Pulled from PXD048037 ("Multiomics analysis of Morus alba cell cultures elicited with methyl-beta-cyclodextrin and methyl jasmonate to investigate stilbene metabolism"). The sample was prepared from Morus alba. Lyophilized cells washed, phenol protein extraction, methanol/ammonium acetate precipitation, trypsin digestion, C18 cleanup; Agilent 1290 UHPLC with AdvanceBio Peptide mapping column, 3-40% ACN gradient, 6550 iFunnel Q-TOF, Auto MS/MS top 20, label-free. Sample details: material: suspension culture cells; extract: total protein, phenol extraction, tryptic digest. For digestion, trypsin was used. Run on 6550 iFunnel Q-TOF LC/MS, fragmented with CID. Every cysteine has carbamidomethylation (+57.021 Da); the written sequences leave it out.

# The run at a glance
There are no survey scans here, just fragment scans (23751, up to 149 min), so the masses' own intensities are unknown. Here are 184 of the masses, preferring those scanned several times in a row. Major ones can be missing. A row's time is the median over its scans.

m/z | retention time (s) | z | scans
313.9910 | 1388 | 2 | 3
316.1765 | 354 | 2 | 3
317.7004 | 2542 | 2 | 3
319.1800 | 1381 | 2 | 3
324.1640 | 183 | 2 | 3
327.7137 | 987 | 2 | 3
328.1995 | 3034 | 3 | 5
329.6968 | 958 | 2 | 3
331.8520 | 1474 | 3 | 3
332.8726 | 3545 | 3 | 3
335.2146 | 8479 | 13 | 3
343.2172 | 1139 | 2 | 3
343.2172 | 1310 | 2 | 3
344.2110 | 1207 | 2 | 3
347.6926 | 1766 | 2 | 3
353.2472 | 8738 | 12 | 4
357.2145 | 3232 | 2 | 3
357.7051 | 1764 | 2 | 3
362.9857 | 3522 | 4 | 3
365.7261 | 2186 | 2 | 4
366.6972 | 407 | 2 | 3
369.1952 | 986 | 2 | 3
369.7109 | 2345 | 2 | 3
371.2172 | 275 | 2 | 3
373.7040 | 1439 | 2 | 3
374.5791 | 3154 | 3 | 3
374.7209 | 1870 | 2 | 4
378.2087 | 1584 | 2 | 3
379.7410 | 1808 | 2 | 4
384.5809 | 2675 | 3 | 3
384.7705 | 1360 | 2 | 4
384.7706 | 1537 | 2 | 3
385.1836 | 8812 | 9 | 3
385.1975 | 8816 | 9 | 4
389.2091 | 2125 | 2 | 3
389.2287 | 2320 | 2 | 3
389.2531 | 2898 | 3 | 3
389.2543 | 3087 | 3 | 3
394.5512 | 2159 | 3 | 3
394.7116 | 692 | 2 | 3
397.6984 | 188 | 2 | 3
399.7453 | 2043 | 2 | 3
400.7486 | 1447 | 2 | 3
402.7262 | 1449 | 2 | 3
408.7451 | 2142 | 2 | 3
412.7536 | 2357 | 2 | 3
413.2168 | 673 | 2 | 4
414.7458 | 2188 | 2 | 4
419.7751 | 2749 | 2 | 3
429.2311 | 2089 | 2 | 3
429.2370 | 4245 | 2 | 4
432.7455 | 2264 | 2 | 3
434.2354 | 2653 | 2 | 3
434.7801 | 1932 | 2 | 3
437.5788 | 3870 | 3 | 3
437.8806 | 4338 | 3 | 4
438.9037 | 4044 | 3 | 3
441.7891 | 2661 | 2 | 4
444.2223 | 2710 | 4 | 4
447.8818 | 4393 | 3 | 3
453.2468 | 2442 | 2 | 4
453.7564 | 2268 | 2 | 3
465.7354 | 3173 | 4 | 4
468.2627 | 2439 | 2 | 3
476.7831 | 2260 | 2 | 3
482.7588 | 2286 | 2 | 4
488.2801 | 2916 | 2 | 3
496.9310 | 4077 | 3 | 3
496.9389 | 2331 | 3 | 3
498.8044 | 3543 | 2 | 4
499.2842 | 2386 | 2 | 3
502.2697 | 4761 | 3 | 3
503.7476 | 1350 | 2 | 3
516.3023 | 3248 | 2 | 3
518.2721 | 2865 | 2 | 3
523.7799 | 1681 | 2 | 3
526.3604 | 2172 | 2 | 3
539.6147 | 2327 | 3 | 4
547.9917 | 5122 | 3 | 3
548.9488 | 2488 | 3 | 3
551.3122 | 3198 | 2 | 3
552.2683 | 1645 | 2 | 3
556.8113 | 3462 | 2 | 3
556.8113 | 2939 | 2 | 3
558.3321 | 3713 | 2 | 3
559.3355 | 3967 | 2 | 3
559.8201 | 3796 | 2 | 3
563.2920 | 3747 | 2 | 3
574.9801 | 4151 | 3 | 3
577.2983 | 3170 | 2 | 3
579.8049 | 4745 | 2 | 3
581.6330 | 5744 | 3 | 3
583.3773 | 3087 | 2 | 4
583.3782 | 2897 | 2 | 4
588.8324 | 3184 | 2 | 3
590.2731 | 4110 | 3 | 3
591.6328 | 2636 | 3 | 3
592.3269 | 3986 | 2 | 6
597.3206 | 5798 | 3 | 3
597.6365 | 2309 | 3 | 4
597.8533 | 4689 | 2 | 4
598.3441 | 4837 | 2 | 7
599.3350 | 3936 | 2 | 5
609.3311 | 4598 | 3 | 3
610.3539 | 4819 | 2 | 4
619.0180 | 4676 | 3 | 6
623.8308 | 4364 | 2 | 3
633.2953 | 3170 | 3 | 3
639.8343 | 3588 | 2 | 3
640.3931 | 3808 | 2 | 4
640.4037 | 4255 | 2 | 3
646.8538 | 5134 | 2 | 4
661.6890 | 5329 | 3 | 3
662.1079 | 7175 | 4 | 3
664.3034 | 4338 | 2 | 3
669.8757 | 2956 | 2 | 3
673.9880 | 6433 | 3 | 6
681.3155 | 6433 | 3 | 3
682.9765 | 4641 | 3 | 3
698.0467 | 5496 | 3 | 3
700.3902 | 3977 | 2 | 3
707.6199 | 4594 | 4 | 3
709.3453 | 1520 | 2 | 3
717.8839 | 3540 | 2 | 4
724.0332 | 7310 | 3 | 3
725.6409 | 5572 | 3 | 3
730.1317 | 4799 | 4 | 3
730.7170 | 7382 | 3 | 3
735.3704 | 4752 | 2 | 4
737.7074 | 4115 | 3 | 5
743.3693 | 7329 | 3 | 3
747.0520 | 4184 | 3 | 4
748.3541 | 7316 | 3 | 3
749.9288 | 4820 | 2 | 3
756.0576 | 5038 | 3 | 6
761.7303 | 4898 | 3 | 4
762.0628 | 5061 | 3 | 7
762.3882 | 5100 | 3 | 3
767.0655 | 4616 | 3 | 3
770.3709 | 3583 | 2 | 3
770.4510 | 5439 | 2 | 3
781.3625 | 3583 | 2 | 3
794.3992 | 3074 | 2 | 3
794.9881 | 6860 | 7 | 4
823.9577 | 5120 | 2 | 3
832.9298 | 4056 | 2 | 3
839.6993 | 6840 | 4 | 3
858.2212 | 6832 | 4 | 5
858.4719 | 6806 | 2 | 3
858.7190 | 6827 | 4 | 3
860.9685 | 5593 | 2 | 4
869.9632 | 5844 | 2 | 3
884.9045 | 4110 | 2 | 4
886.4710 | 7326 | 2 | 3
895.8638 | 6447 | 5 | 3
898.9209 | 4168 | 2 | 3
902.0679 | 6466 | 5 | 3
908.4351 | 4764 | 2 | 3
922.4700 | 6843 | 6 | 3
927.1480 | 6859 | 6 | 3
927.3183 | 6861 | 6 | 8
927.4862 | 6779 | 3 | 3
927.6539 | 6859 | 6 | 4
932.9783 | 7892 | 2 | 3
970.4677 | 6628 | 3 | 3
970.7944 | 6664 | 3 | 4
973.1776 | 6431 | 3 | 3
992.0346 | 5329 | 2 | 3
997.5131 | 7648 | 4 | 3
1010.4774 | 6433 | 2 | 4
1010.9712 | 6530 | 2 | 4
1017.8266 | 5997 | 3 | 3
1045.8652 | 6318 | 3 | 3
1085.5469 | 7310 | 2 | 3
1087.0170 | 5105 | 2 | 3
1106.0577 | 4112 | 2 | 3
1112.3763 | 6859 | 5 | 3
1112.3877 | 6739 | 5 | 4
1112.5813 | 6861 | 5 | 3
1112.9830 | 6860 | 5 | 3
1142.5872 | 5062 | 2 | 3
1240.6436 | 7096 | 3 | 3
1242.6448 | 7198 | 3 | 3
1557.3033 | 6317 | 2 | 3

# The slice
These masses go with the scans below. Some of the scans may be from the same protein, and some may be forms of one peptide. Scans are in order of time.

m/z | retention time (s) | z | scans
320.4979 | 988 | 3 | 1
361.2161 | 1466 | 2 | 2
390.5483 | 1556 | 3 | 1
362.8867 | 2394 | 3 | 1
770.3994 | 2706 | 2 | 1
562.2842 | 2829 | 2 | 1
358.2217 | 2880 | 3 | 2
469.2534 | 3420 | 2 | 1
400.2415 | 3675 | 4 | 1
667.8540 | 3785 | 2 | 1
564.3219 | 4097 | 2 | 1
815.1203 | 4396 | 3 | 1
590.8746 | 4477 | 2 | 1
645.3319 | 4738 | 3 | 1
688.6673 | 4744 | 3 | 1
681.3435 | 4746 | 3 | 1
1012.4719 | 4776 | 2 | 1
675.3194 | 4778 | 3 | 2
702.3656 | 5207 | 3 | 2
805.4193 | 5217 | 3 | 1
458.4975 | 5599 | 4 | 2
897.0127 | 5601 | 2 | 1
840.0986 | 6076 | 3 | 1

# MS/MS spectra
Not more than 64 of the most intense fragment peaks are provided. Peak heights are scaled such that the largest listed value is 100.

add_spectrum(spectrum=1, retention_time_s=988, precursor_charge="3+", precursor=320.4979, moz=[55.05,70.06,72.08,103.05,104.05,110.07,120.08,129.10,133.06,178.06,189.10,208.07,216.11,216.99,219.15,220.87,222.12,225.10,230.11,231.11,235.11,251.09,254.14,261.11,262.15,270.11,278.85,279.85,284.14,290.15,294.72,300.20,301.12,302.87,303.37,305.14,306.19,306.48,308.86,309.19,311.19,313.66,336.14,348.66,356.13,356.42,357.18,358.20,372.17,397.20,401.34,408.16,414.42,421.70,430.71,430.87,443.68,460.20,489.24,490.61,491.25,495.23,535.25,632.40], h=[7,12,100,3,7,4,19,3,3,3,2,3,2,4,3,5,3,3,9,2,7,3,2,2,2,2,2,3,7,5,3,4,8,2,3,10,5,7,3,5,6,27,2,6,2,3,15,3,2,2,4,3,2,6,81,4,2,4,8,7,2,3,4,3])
Possible peptides:
1. VFSHMKPN, high
Protein: Acetohydroxy-acid reductoisomerase (L484_004803, W9R9X3, Morus notabilis)
Assigned peaks: 70.06 = immonium P; 72.08 = immonium V; 104.05 = immonium M; 110.07 = immonium H; 120.08 = immonium F; 133.06 = y1; 219.15 = a2; 225.10 = int(SH); 230.11 = y2; 235.11 = int(FS); 313.66 = y5^2; 348.66 = y6-NH3^2; 357.18 = y6^2; 358.20 = y3; 397.20 = int(HMK); 421.70 = y7-H2O^2; 430.71 = y7^2; 489.24 = y4

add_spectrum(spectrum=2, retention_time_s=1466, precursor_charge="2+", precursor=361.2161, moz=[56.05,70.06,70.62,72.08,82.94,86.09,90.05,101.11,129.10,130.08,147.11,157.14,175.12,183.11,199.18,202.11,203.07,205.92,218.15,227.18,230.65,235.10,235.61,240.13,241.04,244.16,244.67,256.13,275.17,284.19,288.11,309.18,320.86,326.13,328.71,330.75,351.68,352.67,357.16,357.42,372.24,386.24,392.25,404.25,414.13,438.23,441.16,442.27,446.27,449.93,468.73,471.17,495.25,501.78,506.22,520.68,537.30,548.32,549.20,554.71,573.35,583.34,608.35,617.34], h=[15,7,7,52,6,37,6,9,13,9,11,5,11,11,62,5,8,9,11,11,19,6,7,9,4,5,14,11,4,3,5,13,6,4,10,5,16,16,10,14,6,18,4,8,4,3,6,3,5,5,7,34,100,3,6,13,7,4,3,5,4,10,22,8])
Possible peptides:
1. LIGYGAK, fairly high
Protein: Phosphoglycerate kinase (L484_003013, W9QWX1, Morus notabilis)
Assigned peaks: 86.09 = immonium L/I; 101.11 = immonium K; 199.18 = a2; 218.15 = y2; 227.18 = b2; 275.17 = y3; 284.19 = b3; 438.23 = y4; 495.25 = y5; 608.35 = y6

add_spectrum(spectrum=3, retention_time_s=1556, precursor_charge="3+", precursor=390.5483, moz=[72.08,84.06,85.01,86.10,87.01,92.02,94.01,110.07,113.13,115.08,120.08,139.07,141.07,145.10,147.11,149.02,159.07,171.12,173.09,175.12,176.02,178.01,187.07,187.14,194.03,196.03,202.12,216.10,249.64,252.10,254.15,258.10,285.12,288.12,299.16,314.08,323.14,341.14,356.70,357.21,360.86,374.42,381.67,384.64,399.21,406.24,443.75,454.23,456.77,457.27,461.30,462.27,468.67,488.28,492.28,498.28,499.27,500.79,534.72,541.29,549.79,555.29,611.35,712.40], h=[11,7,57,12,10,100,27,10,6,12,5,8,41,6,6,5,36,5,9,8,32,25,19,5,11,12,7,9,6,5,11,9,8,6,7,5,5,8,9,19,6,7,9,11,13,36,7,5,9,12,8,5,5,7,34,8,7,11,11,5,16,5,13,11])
Possible peptides:
1. ADATVTIVHSR, high
Protein: Bifunctional protein FolD (L484_009083, W9R8B6, Morus notabilis)
Assigned peaks: 72.08 = immonium V; 86.10 = immonium L/I; 159.07 = a2; 175.12 = y1; 187.07 = b2; 249.64 = y4^2; 288.12 = int(DAT); 341.14 = b4-H2O; 399.21 = y3; 406.24 = y7^2; 456.77 = y8^2; 492.28 = y9^2; 498.28 = y4; 541.29 = y10-NH3^2; 549.79 = y10^2; 611.35 = y5; 712.40 = y6

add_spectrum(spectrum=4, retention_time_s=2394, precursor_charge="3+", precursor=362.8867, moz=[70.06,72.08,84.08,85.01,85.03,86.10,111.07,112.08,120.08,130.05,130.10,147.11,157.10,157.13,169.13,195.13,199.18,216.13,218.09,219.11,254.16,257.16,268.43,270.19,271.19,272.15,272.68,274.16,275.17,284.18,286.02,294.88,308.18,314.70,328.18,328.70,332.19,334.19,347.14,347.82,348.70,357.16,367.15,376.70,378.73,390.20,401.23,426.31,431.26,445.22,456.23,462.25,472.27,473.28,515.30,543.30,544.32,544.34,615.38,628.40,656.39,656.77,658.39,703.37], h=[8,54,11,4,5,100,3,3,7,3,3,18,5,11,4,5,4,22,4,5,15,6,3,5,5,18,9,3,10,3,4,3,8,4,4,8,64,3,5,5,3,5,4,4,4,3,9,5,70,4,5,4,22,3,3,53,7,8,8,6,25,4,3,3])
Possible peptides:
1. RPFAAIVGGAK, high
Protein: Phosphoglycerate kinase (L484_003013, W9QWX1, Morus notabilis)
Assigned peaks: 70.06 = immonium P; 72.08 = immonium V; 86.10 = immonium L/I; 120.08 = immonium F; 147.11 = y1; 157.10 = int(VG); 216.13 = y5^2; 219.11 = int(FA); 254.16 = b2; 257.16 = y3-H2O; 272.15 = b5^2; 272.68 = y6^2; 275.17 = y3; 328.70 = b6^2; 332.19 = y4; 401.23 = b3; 431.26 = y5; 462.25 = b10-NH3^2; 472.27 = b4; 543.30 = b5; 544.34 = y6; 615.38 = y7; 628.40 = a6; 656.39 = b6

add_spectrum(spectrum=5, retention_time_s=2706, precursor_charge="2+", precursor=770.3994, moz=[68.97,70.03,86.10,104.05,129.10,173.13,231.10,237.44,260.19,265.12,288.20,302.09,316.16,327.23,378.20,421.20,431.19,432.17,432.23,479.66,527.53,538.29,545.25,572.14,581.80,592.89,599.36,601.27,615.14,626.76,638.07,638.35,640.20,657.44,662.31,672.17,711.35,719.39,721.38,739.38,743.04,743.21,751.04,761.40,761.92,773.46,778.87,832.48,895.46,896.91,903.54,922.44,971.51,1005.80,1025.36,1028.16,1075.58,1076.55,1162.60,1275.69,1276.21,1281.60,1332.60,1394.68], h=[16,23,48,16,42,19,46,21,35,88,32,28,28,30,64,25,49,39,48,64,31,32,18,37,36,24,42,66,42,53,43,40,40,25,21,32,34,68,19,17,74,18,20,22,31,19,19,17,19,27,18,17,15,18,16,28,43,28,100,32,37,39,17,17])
Possible peptides:
1. TYISGDALTKDDIK, high
Protein: Elongation factor 1-beta 1 (L484_022530, W9R533, Morus notabilis)
Assigned peaks: 86.10 = immonium L/I; 260.19 = y2; 265.12 = b2; 378.20 = b3; 538.29 = y10^2; 581.80 = y11^2; 638.35 = y12^2; 719.39 = y6; 761.40 = precursor-H2O^2; 832.48 = y7; 922.44 = b9; 1075.58 = y10; 1162.60 = y11; 1275.69 = y12

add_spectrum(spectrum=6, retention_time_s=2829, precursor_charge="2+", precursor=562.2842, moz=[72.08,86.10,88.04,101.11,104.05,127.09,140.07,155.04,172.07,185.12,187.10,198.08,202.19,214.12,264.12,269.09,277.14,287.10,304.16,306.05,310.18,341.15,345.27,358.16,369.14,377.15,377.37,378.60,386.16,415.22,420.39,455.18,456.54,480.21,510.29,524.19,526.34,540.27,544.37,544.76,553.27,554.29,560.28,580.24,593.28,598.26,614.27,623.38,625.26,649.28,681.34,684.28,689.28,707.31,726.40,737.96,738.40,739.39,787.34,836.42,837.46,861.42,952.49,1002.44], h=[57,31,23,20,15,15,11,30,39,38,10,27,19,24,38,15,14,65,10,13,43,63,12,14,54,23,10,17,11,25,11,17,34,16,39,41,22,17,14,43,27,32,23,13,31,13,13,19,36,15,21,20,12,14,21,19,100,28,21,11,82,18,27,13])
Possible peptides: unidentified

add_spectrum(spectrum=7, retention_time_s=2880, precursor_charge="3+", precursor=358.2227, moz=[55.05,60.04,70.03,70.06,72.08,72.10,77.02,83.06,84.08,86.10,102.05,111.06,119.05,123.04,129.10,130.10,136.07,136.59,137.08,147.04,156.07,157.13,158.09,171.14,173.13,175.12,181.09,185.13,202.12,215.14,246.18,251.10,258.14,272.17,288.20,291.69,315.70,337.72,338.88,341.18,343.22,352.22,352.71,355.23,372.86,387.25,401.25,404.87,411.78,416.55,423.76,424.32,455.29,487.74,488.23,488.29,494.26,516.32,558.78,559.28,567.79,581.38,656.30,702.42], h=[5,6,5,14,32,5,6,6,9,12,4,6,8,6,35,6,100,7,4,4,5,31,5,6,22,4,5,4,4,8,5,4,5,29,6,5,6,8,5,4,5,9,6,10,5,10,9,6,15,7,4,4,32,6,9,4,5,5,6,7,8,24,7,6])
Possible peptides:
1. YSLKPLVPR, high
Protein: Phosphoglycerate kinase (L484_003013, W9QWX1, Morus notabilis)
Assigned peaks: 60.04 = immonium S; 70.06 = immonium P; 72.08 = immonium V; 86.10 = immonium L/I; 136.07 = immonium Y; 136.59 = y2^2; 175.12 = y1; 251.10 = b2; 272.17 = y2; 352.22 = precursor-H2O^3; 355.23 = y6^2; 401.25 = b7^2; 411.78 = y7^2; 455.29 = y8^2; 581.38 = y5; 702.42 = b6

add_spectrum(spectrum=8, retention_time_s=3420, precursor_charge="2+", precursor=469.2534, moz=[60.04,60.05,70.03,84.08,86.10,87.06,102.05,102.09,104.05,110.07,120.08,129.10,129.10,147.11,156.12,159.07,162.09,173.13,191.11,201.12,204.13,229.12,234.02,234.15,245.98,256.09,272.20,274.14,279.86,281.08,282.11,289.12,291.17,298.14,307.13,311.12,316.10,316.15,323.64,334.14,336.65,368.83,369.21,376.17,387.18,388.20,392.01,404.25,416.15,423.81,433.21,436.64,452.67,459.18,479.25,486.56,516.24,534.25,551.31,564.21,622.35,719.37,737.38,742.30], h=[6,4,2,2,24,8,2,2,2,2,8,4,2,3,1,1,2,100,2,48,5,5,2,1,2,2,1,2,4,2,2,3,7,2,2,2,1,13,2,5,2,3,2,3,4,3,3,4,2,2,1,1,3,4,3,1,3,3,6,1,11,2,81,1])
Possible peptides:
1. SLDAFLSGK, high
Protein: Elongation factor 1-beta 1 (L484_022530, W9R533, Morus notabilis)
Assigned peaks: 60.04 = immonium S; 60.05 = a1; 84.08 = immonium K-NH3; 86.10 = immonium L/I; 120.08 = immonium F; 129.10 = y1-H2O; 147.11 = y1; 173.13 = a2; 201.12 = b2; 204.13 = y2; 229.12 = int(LD); 274.14 = y3-NH3; 291.17 = y3; 298.14 = b3-H2O; 316.15 = b3; 334.14 = int(DAF); 387.18 = b4; 404.25 = y4; 516.24 = b5-H2O; 534.25 = b5; 551.31 = y5; 622.35 = y6; 719.37 = y7-H2O; 737.38 = y7

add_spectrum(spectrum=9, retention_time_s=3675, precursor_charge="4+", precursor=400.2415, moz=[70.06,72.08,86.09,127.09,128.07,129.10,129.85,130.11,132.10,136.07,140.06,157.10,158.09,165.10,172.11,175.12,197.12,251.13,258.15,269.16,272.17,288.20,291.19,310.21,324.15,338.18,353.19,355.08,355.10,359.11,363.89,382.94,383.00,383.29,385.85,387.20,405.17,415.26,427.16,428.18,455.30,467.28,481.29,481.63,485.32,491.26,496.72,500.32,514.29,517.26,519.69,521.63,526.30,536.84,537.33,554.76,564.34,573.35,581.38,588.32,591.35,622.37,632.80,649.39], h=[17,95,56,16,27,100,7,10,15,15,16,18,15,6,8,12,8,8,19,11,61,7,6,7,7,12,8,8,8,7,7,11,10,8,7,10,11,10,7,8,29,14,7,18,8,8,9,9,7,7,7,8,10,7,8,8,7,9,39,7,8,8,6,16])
Compared with scan 7, this peptide measures about 525.29 Da heavier. Recurring here: scan 7's y1, y2, y5 and y8^2.
Possible peptides:
1. GVTPK[+43.0058]YSLKPLVPR, fairly high
Protein: Phosphoglycerate kinase (L484_003013, W9QWX1, Morus notabilis)
Assigned peaks: 70.06 = immonium P; 72.08 = immonium V; 86.09 = immonium L/I; 129.10 = a2; 157.10 = b2; 175.12 = y1; 258.15 = b3; 272.17 = y2; 291.19 = y5^2; 415.26 = y10^3; 455.30 = y8^2; 481.29 = y12^3; 526.30 = b5; 536.84 = y9^2; 564.34 = y5-NH3; 581.38 = y5; 622.37 = y10^2

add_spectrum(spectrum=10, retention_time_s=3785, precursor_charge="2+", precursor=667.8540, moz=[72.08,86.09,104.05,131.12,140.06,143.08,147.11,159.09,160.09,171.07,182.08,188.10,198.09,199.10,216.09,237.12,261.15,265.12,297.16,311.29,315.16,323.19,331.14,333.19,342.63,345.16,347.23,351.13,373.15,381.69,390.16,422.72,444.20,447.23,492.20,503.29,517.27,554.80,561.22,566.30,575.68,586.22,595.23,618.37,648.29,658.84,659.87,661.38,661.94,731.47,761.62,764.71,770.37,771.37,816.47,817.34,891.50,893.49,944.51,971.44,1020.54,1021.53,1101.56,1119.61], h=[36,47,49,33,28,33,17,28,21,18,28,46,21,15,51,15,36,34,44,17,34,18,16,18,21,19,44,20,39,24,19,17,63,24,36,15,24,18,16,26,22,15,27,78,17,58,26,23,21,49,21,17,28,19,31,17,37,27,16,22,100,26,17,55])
Possible peptides:
1. NTVECITGIISK, high
Protein: Acetohydroxy-acid reductoisomerase (L484_004803, W9R9X3, Morus notabilis)
Assigned peaks: 72.08 = immonium V; 86.09 = immonium L/I; 188.10 = a2; 198.09 = b2-H2O; 216.09 = b2; 297.16 = b3-H2O; 315.16 = b3; 347.23 = y3; 444.20 = b4; 586.22 = b5-H2O; 618.37 = y6; 658.84 = precursor-H2O^2; 731.47 = y7; 891.50 = y8; 971.44 = b9-NH3; 1020.54 = y9; 1101.56 = b10; 1119.61 = y10

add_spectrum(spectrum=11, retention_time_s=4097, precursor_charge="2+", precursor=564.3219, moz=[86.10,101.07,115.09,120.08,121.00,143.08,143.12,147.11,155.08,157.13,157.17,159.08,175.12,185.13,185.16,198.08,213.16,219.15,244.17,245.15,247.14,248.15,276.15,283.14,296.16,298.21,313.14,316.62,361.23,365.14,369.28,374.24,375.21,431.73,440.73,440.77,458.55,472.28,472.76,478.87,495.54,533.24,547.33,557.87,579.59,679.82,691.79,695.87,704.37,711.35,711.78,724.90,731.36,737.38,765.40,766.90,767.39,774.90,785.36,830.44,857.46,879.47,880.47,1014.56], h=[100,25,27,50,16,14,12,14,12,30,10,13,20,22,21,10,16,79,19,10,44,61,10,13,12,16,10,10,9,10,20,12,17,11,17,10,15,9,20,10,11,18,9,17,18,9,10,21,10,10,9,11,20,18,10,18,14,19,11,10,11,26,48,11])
Possible peptides:
1. LALVQVEMPK, fairly high
Protein: MOSC domain-containing protein 2 (L484_011558, W9RLB8, Morus notabilis)
Assigned peaks: 86.10 = immonium L/I; 101.07 = immonium Q; 147.11 = y1; 157.13 = a2; 185.13 = b2; 298.21 = b3; 731.36 = y6; 830.44 = y7; 1014.56 = y9

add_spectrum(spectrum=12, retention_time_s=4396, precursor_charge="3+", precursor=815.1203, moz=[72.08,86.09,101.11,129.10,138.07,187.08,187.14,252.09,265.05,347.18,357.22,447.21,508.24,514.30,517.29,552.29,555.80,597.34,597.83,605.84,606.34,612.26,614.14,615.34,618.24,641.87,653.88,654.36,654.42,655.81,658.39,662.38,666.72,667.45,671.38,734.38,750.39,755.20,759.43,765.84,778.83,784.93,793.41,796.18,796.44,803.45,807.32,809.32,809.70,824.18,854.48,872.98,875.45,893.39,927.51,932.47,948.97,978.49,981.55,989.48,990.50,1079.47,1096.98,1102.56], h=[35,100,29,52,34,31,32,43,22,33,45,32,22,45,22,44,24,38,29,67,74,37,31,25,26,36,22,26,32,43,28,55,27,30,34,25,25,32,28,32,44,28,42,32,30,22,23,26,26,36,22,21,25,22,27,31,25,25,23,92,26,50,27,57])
Possible peptides:
1. KLAEISGK[+43.0058]GVTTIIGGGDSVAAVEK, very low
2. K[+43.0058]LAEISGKGVTTIIGGGDSVAAVEK, very low
Protein: Phosphoglycerate kinase (L484_003013, W9QWX1, Morus notabilis), if the peptide is right
Assigned peaks, assuming the first: 72.08 = immonium V; 86.09 = immonium L/I; 101.11 = a1; 357.22 = y3-H2O; 517.29 = y5; 555.80 = b11-NH3^2; 605.84 = b12-H2O^2; 606.34 = b12-NH3^2; 662.38 = b13-H2O^2; 671.38 = b13^2; 750.39 = y16-NH3^2; 872.98 = y18^2; 875.45 = y9; 927.51 = b9; 932.47 = y10; 989.48 = y11; 1102.56 = y12

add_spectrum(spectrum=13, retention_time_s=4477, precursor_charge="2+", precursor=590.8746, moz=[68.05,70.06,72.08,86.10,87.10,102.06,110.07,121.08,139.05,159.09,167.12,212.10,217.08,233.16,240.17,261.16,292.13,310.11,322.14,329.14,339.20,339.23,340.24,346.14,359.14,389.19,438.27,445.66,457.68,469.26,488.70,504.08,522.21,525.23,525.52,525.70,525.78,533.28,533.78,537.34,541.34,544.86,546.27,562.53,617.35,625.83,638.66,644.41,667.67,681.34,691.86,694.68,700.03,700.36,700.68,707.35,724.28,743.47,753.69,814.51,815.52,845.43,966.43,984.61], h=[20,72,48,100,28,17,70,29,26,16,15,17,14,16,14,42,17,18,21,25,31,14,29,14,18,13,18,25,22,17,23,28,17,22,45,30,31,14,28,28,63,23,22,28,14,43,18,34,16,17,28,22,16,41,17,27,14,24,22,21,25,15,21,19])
Possible peptides:
1. VPGLAVVIVGTR, fairly high
Protein: Bifunctional protein FolD (L484_009083, W9R8B6, Morus notabilis)
Assigned peaks: 70.06 = immonium P; 72.08 = immonium V; 86.10 = immonium L/I; 339.20 = int(PGLA); 438.27 = b5; 537.34 = b6; 541.34 = y11^2; 644.41 = y6; 743.47 = y7; 814.51 = y8; 984.61 = y10

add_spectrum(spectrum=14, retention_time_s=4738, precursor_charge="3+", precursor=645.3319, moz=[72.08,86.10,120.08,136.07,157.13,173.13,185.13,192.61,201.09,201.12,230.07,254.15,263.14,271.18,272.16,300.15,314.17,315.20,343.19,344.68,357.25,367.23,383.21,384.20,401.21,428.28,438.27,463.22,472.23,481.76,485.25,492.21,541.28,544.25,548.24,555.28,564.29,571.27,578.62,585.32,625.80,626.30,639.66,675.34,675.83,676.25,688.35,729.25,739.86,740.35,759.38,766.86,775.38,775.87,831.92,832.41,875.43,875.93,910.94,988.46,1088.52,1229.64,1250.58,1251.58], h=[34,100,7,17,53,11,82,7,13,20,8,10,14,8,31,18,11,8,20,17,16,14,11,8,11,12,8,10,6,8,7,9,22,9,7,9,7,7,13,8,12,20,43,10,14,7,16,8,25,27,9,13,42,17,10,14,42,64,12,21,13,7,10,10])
Possible peptides:
1. LASLAEVYVNDAFGTAHR, fairly high
Protein: Phosphoglycerate kinase (L484_003013, W9QWX1, Morus notabilis)
Assigned peaks: 72.08 = immonium V; 86.10 = immonium L/I; 120.08 = immonium F; 136.07 = immonium Y; 157.13 = a2; 173.13 = int(SL-CO); 185.13 = b2; 201.09 = int(AE); 201.12 = int(SL); 254.15 = b3-H2O; 263.14 = int(VY); 272.16 = b3; 300.15 = int(AEV); 344.68 = y6^2; 367.23 = b4-H2O; 438.27 = b5-H2O; 463.22 = int(AEVY); 492.21 = int(YVND); 541.28 = y5; 585.32 = b6; 625.80 = y11^2; 639.66 = precursor-NH3^3; 675.34 = y12^2; 688.35 = y6; 739.86 = y13^2; 759.38 = y7; 766.86 = y14-NH3^2; 775.38 = y14^2; 831.92 = y15^2; 875.43 = y16^2; 875.93 = y16^2 M+1; 910.94 = y17^2; 988.46 = y9; 1250.58 = y11; 1251.58 = y11 M+1

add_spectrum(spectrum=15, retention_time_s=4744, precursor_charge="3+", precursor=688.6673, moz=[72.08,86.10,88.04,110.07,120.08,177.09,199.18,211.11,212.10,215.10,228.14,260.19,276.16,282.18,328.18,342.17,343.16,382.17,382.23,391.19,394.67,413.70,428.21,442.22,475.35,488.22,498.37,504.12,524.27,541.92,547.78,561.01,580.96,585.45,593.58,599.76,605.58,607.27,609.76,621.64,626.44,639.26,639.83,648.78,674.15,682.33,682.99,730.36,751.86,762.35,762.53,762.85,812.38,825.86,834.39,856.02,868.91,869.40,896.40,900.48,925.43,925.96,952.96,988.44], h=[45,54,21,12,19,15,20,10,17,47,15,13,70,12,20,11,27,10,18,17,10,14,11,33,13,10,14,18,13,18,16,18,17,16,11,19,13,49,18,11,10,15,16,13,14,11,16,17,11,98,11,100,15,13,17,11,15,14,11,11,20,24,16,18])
Possible peptides:
1. VDLNVPLDDNLNITDDTR + a sodium ion in place of a proton (+21.982 Da) (site open), fairly high
Protein: Phosphoglycerate kinase (L484_003013, W9QWX1, Morus notabilis)
Assigned peaks: 72.08 = immonium V; 86.10 = immonium L/I; 215.10 = b2; 276.16 = y2; 328.18 = b3; 342.17 = int(NLN); 343.16 = int(DLN); 391.19 = y3; 442.22 = b4; 524.27 = b5-NH3; 599.76 = y10^2; 607.27 = y5; 682.99 = precursor-NH3^3; 762.35 = y13^2; 762.85 = y13^2 M+1; 834.39 = y7; 868.91 = y15^2; 925.43 = y16^2

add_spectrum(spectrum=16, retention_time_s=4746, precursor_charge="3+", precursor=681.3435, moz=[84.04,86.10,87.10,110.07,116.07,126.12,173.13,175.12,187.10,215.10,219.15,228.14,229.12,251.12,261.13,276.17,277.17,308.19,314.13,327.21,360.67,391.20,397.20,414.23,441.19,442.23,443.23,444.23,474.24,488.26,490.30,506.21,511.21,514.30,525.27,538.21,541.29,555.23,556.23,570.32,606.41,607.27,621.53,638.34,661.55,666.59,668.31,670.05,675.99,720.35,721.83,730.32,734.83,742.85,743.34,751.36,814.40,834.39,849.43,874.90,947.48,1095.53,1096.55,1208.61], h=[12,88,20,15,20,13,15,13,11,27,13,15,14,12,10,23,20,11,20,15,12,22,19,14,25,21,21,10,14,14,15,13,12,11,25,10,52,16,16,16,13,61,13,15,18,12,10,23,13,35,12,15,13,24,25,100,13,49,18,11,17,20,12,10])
Against scan 15, the neutral mass is about 21.97 Da lighter. The peaks in common include scan 15's b4, y5 and y7. Shifted by that mass, divided by the ion's charge: that scan's y13^2 to 751.36.
Possible peptides:
1. VDLNVPLDDNLNITDDTR, high
Protein: Phosphoglycerate kinase (L484_003013, W9QWX1, Morus notabilis)
Assigned peaks: 86.10 = immonium L/I; 175.12 = y1; 229.12 = int(DL); 276.17 = y2; 414.23 = a4; 442.23 = b4; 474.24 = y8^2; 506.21 = y4; 541.29 = b5; 607.27 = y5; 638.34 = b6; 720.35 = y6; 742.85 = y13-NH3^2; 751.36 = y13^2; 834.39 = y7; 849.43 = b8-NH3; 947.48 = y8; 1095.53 = b10; 1208.61 = b11

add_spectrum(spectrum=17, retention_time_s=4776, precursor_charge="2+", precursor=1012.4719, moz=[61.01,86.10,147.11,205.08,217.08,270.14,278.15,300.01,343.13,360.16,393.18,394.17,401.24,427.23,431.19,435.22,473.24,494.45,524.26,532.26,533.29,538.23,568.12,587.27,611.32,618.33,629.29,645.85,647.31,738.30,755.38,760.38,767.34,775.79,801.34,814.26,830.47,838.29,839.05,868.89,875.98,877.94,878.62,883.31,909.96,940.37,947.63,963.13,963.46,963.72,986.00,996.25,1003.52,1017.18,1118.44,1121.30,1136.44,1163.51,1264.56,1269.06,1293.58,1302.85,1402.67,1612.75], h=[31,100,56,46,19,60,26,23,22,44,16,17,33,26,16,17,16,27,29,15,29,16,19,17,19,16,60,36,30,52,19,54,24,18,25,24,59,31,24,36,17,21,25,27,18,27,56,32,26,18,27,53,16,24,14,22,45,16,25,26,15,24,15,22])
Possible peptides:
1. SSILMDIKPWDDETDMK, high
Protein: Elongation factor 1-beta 1 (L484_022530, W9R533, Morus notabilis)
Assigned peaks: 86.10 = immonium L/I; 147.11 = y1; 270.14 = b3-H2O; 278.15 = y2; 393.18 = y3; 401.24 = b4; 473.24 = int(ILMD); 629.29 = b6-H2O; 647.31 = b6; 738.30 = y6; 760.38 = b7; 868.89 = y14^2; 1118.44 = y9-H2O; 1136.44 = y9; 1264.56 = y10

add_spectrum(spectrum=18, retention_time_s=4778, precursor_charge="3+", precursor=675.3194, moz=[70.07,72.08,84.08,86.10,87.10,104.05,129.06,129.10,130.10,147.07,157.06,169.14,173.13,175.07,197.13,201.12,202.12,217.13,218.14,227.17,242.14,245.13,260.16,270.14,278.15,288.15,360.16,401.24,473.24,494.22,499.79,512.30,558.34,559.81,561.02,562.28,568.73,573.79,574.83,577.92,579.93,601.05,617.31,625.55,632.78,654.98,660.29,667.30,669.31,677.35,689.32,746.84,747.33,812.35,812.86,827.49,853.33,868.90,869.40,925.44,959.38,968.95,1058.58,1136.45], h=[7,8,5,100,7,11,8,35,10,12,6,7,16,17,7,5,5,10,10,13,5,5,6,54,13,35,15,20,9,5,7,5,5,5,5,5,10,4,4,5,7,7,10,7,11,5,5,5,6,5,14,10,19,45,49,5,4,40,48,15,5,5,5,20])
The same neutral mass as scan 17, in a different charge state and at about the same time. The peaks in common include that scan's b4, y2, y9 and y14^2.
Possible peptides:
1. SSILMDIKPWDDETDMK, high
Protein: Elongation factor 1-beta 1 (L484_022530, W9R533, Morus notabilis)
Assigned peaks: 70.07 = immonium P; 86.10 = immonium L/I; 87.10 = immonium L/I M+1; 104.05 = immonium M; 129.10 = y1-H2O; 147.07 = a2; 175.07 = b2; 201.12 = int(SI); 227.17 = int(IL); 245.13 = int(LM); 260.16 = a3; 270.14 = b3-H2O; 278.15 = y2; 288.15 = b3; 360.16 = int(LMD); 401.24 = b4; 494.22 = y4; 568.73 = y9^2; 632.78 = y10^2; 669.31 = precursor-H2O^3; 689.32 = y11^2; 746.84 = y12^2; 812.35 = y13^2; 812.86 = y13^2 M+1; 853.33 = y7; 868.90 = y14^2; 869.40 = y14^2 M+1; 925.44 = y15^2; 968.95 = y16^2; 1136.45 = y9

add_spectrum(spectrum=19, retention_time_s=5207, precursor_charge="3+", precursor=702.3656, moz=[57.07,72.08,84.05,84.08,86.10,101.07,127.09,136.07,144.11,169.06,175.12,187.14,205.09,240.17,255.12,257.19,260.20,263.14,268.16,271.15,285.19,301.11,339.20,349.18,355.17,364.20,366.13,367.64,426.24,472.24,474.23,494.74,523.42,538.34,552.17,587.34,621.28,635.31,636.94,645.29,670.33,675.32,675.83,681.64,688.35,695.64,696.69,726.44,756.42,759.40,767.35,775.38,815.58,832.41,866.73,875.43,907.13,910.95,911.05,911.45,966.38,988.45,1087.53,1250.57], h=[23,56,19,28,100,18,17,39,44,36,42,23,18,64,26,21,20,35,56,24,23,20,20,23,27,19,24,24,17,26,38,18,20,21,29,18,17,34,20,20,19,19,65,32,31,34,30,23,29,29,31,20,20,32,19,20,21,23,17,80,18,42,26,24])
Compared with scan 14, this peptide measures about 171.10 Da heavier. Shared peaks include that scan's y6, y9, y12^2, y14^2, y16^2 and y17^2. Shifted by that mass: that scan's b6 to 756.42 (b7 here).
Possible peptides:
1. K[+43.0058]LASLAEVYVNDAFGTAHR, fairly high
Protein: Phosphoglycerate kinase (L484_003013, W9QWX1, Morus notabilis)
Assigned peaks: 72.08 = immonium V; 84.05 = immonium E-H2O; 86.10 = immonium L/I; 136.07 = immonium Y; 144.11 = a1; 175.12 = y1; 205.09 = int(FG); 257.19 = a2; 263.14 = int(VY); 268.16 = b2-NH3; 271.15 = y5^2; 285.19 = b2; 426.24 = b4-NH3; 494.74 = y9^2; 538.34 = b5-H2O; 670.33 = y6-H2O; 675.32 = y12^2; 688.35 = y6; 696.69 = precursor-NH3^3; 756.42 = b7; 759.40 = y7; 775.38 = y14^2; 875.43 = y16^2; 910.95 = y17^2; 988.45 = y9; 1087.53 = y10

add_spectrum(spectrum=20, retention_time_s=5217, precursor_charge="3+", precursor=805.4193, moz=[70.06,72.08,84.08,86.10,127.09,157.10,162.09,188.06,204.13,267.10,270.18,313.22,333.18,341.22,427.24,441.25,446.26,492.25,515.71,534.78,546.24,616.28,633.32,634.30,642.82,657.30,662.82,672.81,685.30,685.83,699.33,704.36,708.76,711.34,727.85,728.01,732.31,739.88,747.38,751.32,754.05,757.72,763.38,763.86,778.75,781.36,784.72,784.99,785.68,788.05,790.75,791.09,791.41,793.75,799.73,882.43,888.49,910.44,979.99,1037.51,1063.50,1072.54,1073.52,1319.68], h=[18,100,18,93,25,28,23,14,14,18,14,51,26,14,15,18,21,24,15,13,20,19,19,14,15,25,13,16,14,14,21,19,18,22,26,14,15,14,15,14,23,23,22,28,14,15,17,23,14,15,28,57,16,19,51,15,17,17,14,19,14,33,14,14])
Possible peptides:
1. VGLADKM[+15.9949]SHIS[+27.9949]TGGGASLELLEGK, very low
2. VGLADKM[+15.9949]SHIST[+27.9949]GGGASLELLEGK, very low
3. VGLADKM[+15.9949]S[+27.9949]HISTGGGASLELLEGK, very low
Protein: Phosphoglycerate kinase (L484_003013, W9QWX1, Morus notabilis), if the peptide is right
Assigned peaks, assuming the first: 72.08 = immonium V; 84.08 = immonium K-NH3; 86.10 = immonium L/I; 157.10 = b2; 270.18 = b3; 333.18 = y3; 341.22 = b4; 446.26 = y4; 534.78 = b10^2; 634.30 = b12-NH3^2; 642.82 = b12^2; 662.82 = b13-NH3^2; 763.86 = b16^2; 799.73 = precursor-NH3^3; 888.49 = y8; 979.99 = y19^2; 1037.51 = y20^2

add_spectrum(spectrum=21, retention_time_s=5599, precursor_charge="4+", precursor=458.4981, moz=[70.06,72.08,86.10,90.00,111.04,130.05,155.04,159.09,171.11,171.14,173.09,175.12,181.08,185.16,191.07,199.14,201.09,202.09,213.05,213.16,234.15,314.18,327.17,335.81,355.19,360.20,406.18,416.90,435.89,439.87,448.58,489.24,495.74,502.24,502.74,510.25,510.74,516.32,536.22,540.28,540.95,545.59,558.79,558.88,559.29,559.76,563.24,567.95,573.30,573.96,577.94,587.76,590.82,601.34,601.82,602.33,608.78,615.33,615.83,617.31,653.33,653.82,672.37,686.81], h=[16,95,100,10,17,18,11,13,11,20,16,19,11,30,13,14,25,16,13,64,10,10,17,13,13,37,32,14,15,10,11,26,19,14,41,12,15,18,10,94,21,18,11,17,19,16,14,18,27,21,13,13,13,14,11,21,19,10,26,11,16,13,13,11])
Possible peptides:
1. LVAELPEGGVLLLENAR with a calcium ion in place of two protons (+37.947 Da) (unlocalised), low
Protein: Phosphoglycerate kinase (L484_003013, W9QWX1, Morus notabilis), if the peptide is right
Assigned peaks: 70.06 = immonium P; 72.08 = immonium V; 86.10 = immonium L/I; 175.12 = y1; 185.16 = a2; 213.16 = b2; 360.20 = y3; 489.24 = y4; 602.33 = y5; 653.33 = y12^2

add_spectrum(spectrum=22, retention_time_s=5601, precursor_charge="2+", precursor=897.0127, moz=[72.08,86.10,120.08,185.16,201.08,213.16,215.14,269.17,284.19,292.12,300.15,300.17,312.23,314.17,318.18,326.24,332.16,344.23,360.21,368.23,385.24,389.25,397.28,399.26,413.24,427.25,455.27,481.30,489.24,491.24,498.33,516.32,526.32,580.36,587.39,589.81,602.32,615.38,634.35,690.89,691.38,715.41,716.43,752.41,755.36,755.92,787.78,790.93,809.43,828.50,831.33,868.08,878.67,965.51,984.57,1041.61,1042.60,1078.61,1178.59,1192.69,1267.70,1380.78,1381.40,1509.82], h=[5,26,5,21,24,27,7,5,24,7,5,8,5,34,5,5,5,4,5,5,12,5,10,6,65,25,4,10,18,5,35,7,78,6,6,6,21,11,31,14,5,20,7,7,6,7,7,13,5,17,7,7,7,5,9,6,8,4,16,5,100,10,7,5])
Possible peptides:
1. LVAELPEGGVLLLENAR, high
Protein: Phosphoglycerate kinase (L484_003013, W9QWX1, Morus notabilis)
Assigned peaks: 72.08 = immonium V; 86.10 = immonium L/I; 185.16 = a2; 201.08 = int(AE); 213.16 = b2; 284.19 = b3; 300.15 = int(VAE); 314.17 = int(AEL); 385.24 = a4; 413.24 = b4; 455.27 = y8-H2O^2; 489.24 = y4; 498.33 = a5; 526.32 = b5; 602.32 = y5; 634.35 = y12^2; 690.89 = y13^2; 715.41 = y6; 752.41 = b7; 790.93 = y15^2; 809.43 = b8; 828.50 = y7; 965.51 = b10; 984.57 = y9; 1041.61 = y10; 1078.61 = b11; 1267.70 = y12; 1380.78 = y13; 1509.82 = y14

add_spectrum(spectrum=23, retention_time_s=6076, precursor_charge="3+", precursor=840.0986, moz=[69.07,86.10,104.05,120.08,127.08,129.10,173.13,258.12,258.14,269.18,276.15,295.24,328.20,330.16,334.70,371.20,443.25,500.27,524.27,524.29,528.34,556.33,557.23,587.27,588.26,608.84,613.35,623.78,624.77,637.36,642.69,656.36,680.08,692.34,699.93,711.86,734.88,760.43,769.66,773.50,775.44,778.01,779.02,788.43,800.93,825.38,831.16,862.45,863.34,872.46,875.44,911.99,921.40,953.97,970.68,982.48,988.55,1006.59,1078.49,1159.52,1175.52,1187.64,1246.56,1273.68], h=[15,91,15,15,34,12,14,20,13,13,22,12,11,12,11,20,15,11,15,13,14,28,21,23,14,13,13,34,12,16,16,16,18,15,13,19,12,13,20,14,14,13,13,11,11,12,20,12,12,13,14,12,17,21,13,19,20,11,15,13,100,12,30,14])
Possible peptides: unidentified

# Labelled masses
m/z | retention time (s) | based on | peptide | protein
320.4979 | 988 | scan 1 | VFSHMKPN | Acetohydroxy-acid reductoisomerase (W9R9X3)
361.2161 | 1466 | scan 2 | LIGYGAK | Phosphoglycerate kinase (W9QWX1)
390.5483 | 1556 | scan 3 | ADATVTIVHSR | Bifunctional protein FolD (W9R8B6)
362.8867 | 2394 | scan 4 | RPFAAIVGGAK | Phosphoglycerate kinase (W9QWX1)
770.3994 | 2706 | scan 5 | TYISGDALTKDDIK | Elongation factor 1-beta 1 (W9R533)
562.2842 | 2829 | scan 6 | unknown | -
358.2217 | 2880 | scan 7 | YSLKPLVPR | Phosphoglycerate kinase (W9QWX1)
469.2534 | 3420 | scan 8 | SLDAFLSGK | Elongation factor 1-beta 1 (W9R533)
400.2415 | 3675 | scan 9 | GVTPK[+43.0058]YSLKPLVPR | Phosphoglycerate kinase (W9QWX1)
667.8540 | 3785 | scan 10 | NTVECITGIISK | Acetohydroxy-acid reductoisomerase (W9R9X3)
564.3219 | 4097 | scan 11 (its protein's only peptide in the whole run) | LALVQVEMPK | MOSC domain-containing protein 2 (W9RLB8) (rests on one peptide)
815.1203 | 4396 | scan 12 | KLAEISGK[+43.0058]GVTTIIGGGDSVAAVEK (only a guess) | Phosphoglycerate kinase (W9QWX1), if the peptide is right
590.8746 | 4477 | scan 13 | VPGLAVVIVGTR | Bifunctional protein FolD (W9R8B6)
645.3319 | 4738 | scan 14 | LASLAEVYVNDAFGTAHR | Phosphoglycerate kinase (W9QWX1)
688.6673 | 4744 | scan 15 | VDLNVPLDDNLNITDDTR, carrying a sodium ion in place of a proton (+21.982 Da) at an undetermined site | Phosphoglycerate kinase (W9QWX1)
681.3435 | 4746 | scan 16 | VDLNVPLDDNLNITDDTR | Phosphoglycerate kinase (W9QWX1)
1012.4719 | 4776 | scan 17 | SSILMDIKPWDDETDMK | Elongation factor 1-beta 1 (W9R533)
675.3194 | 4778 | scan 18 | SSILMDIKPWDDETDMK | Elongation factor 1-beta 1 (W9R533)
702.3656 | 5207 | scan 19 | K[+43.0058]LASLAEVYVNDAFGTAHR | Phosphoglycerate kinase (W9QWX1)
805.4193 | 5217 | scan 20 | VGLADKM[+15.9949]SHIS[+27.9949]TGGGASLELLEGK (only a guess) | Phosphoglycerate kinase (W9QWX1), if the peptide is right
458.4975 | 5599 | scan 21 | LVAELPEGGVLLLENAR + a calcium ion in place of two protons (+37.947 Da) (site open) (only a guess) | Phosphoglycerate kinase (W9QWX1), if the peptide is right
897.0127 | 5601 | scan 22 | LVAELPEGGVLLLENAR | Phosphoglycerate kinase (W9QWX1)
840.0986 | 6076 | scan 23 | unknown | -

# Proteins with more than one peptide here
- Scans 1 and 10: 2 peptides of Acetohydroxy-acid reductoisomerase (L484_004803, W9R9X3, Morus notabilis). These scans cover residues 198-205 and 337-348 of its 427 residues.
- Scans 2, 4, 7, 9, 14, 15, 16, 19 and 22: 8 peptides of Phosphoglycerate kinase (L484_003013, W9QWX1, Morus notabilis). These scans cover residues 24-41, 52-58, 70-83, 106-122, 137-155 and 192-202 of its 401 residues. Scans 12, 20 and 21 may belong here too.
- Scans 3 and 13: 2 peptides of Bifunctional protein FolD (L484_009083, W9R8B6, Morus notabilis). These scans cover residues 41-52 and 155-165 of its 264 residues.
- Scans 5, 8, 17 and 18: 3 peptides of Elongation factor 1-beta 1 (L484_022530, W9R533, Morus notabilis). These scans cover residues 16-38 and 134-150 of its 222 residues.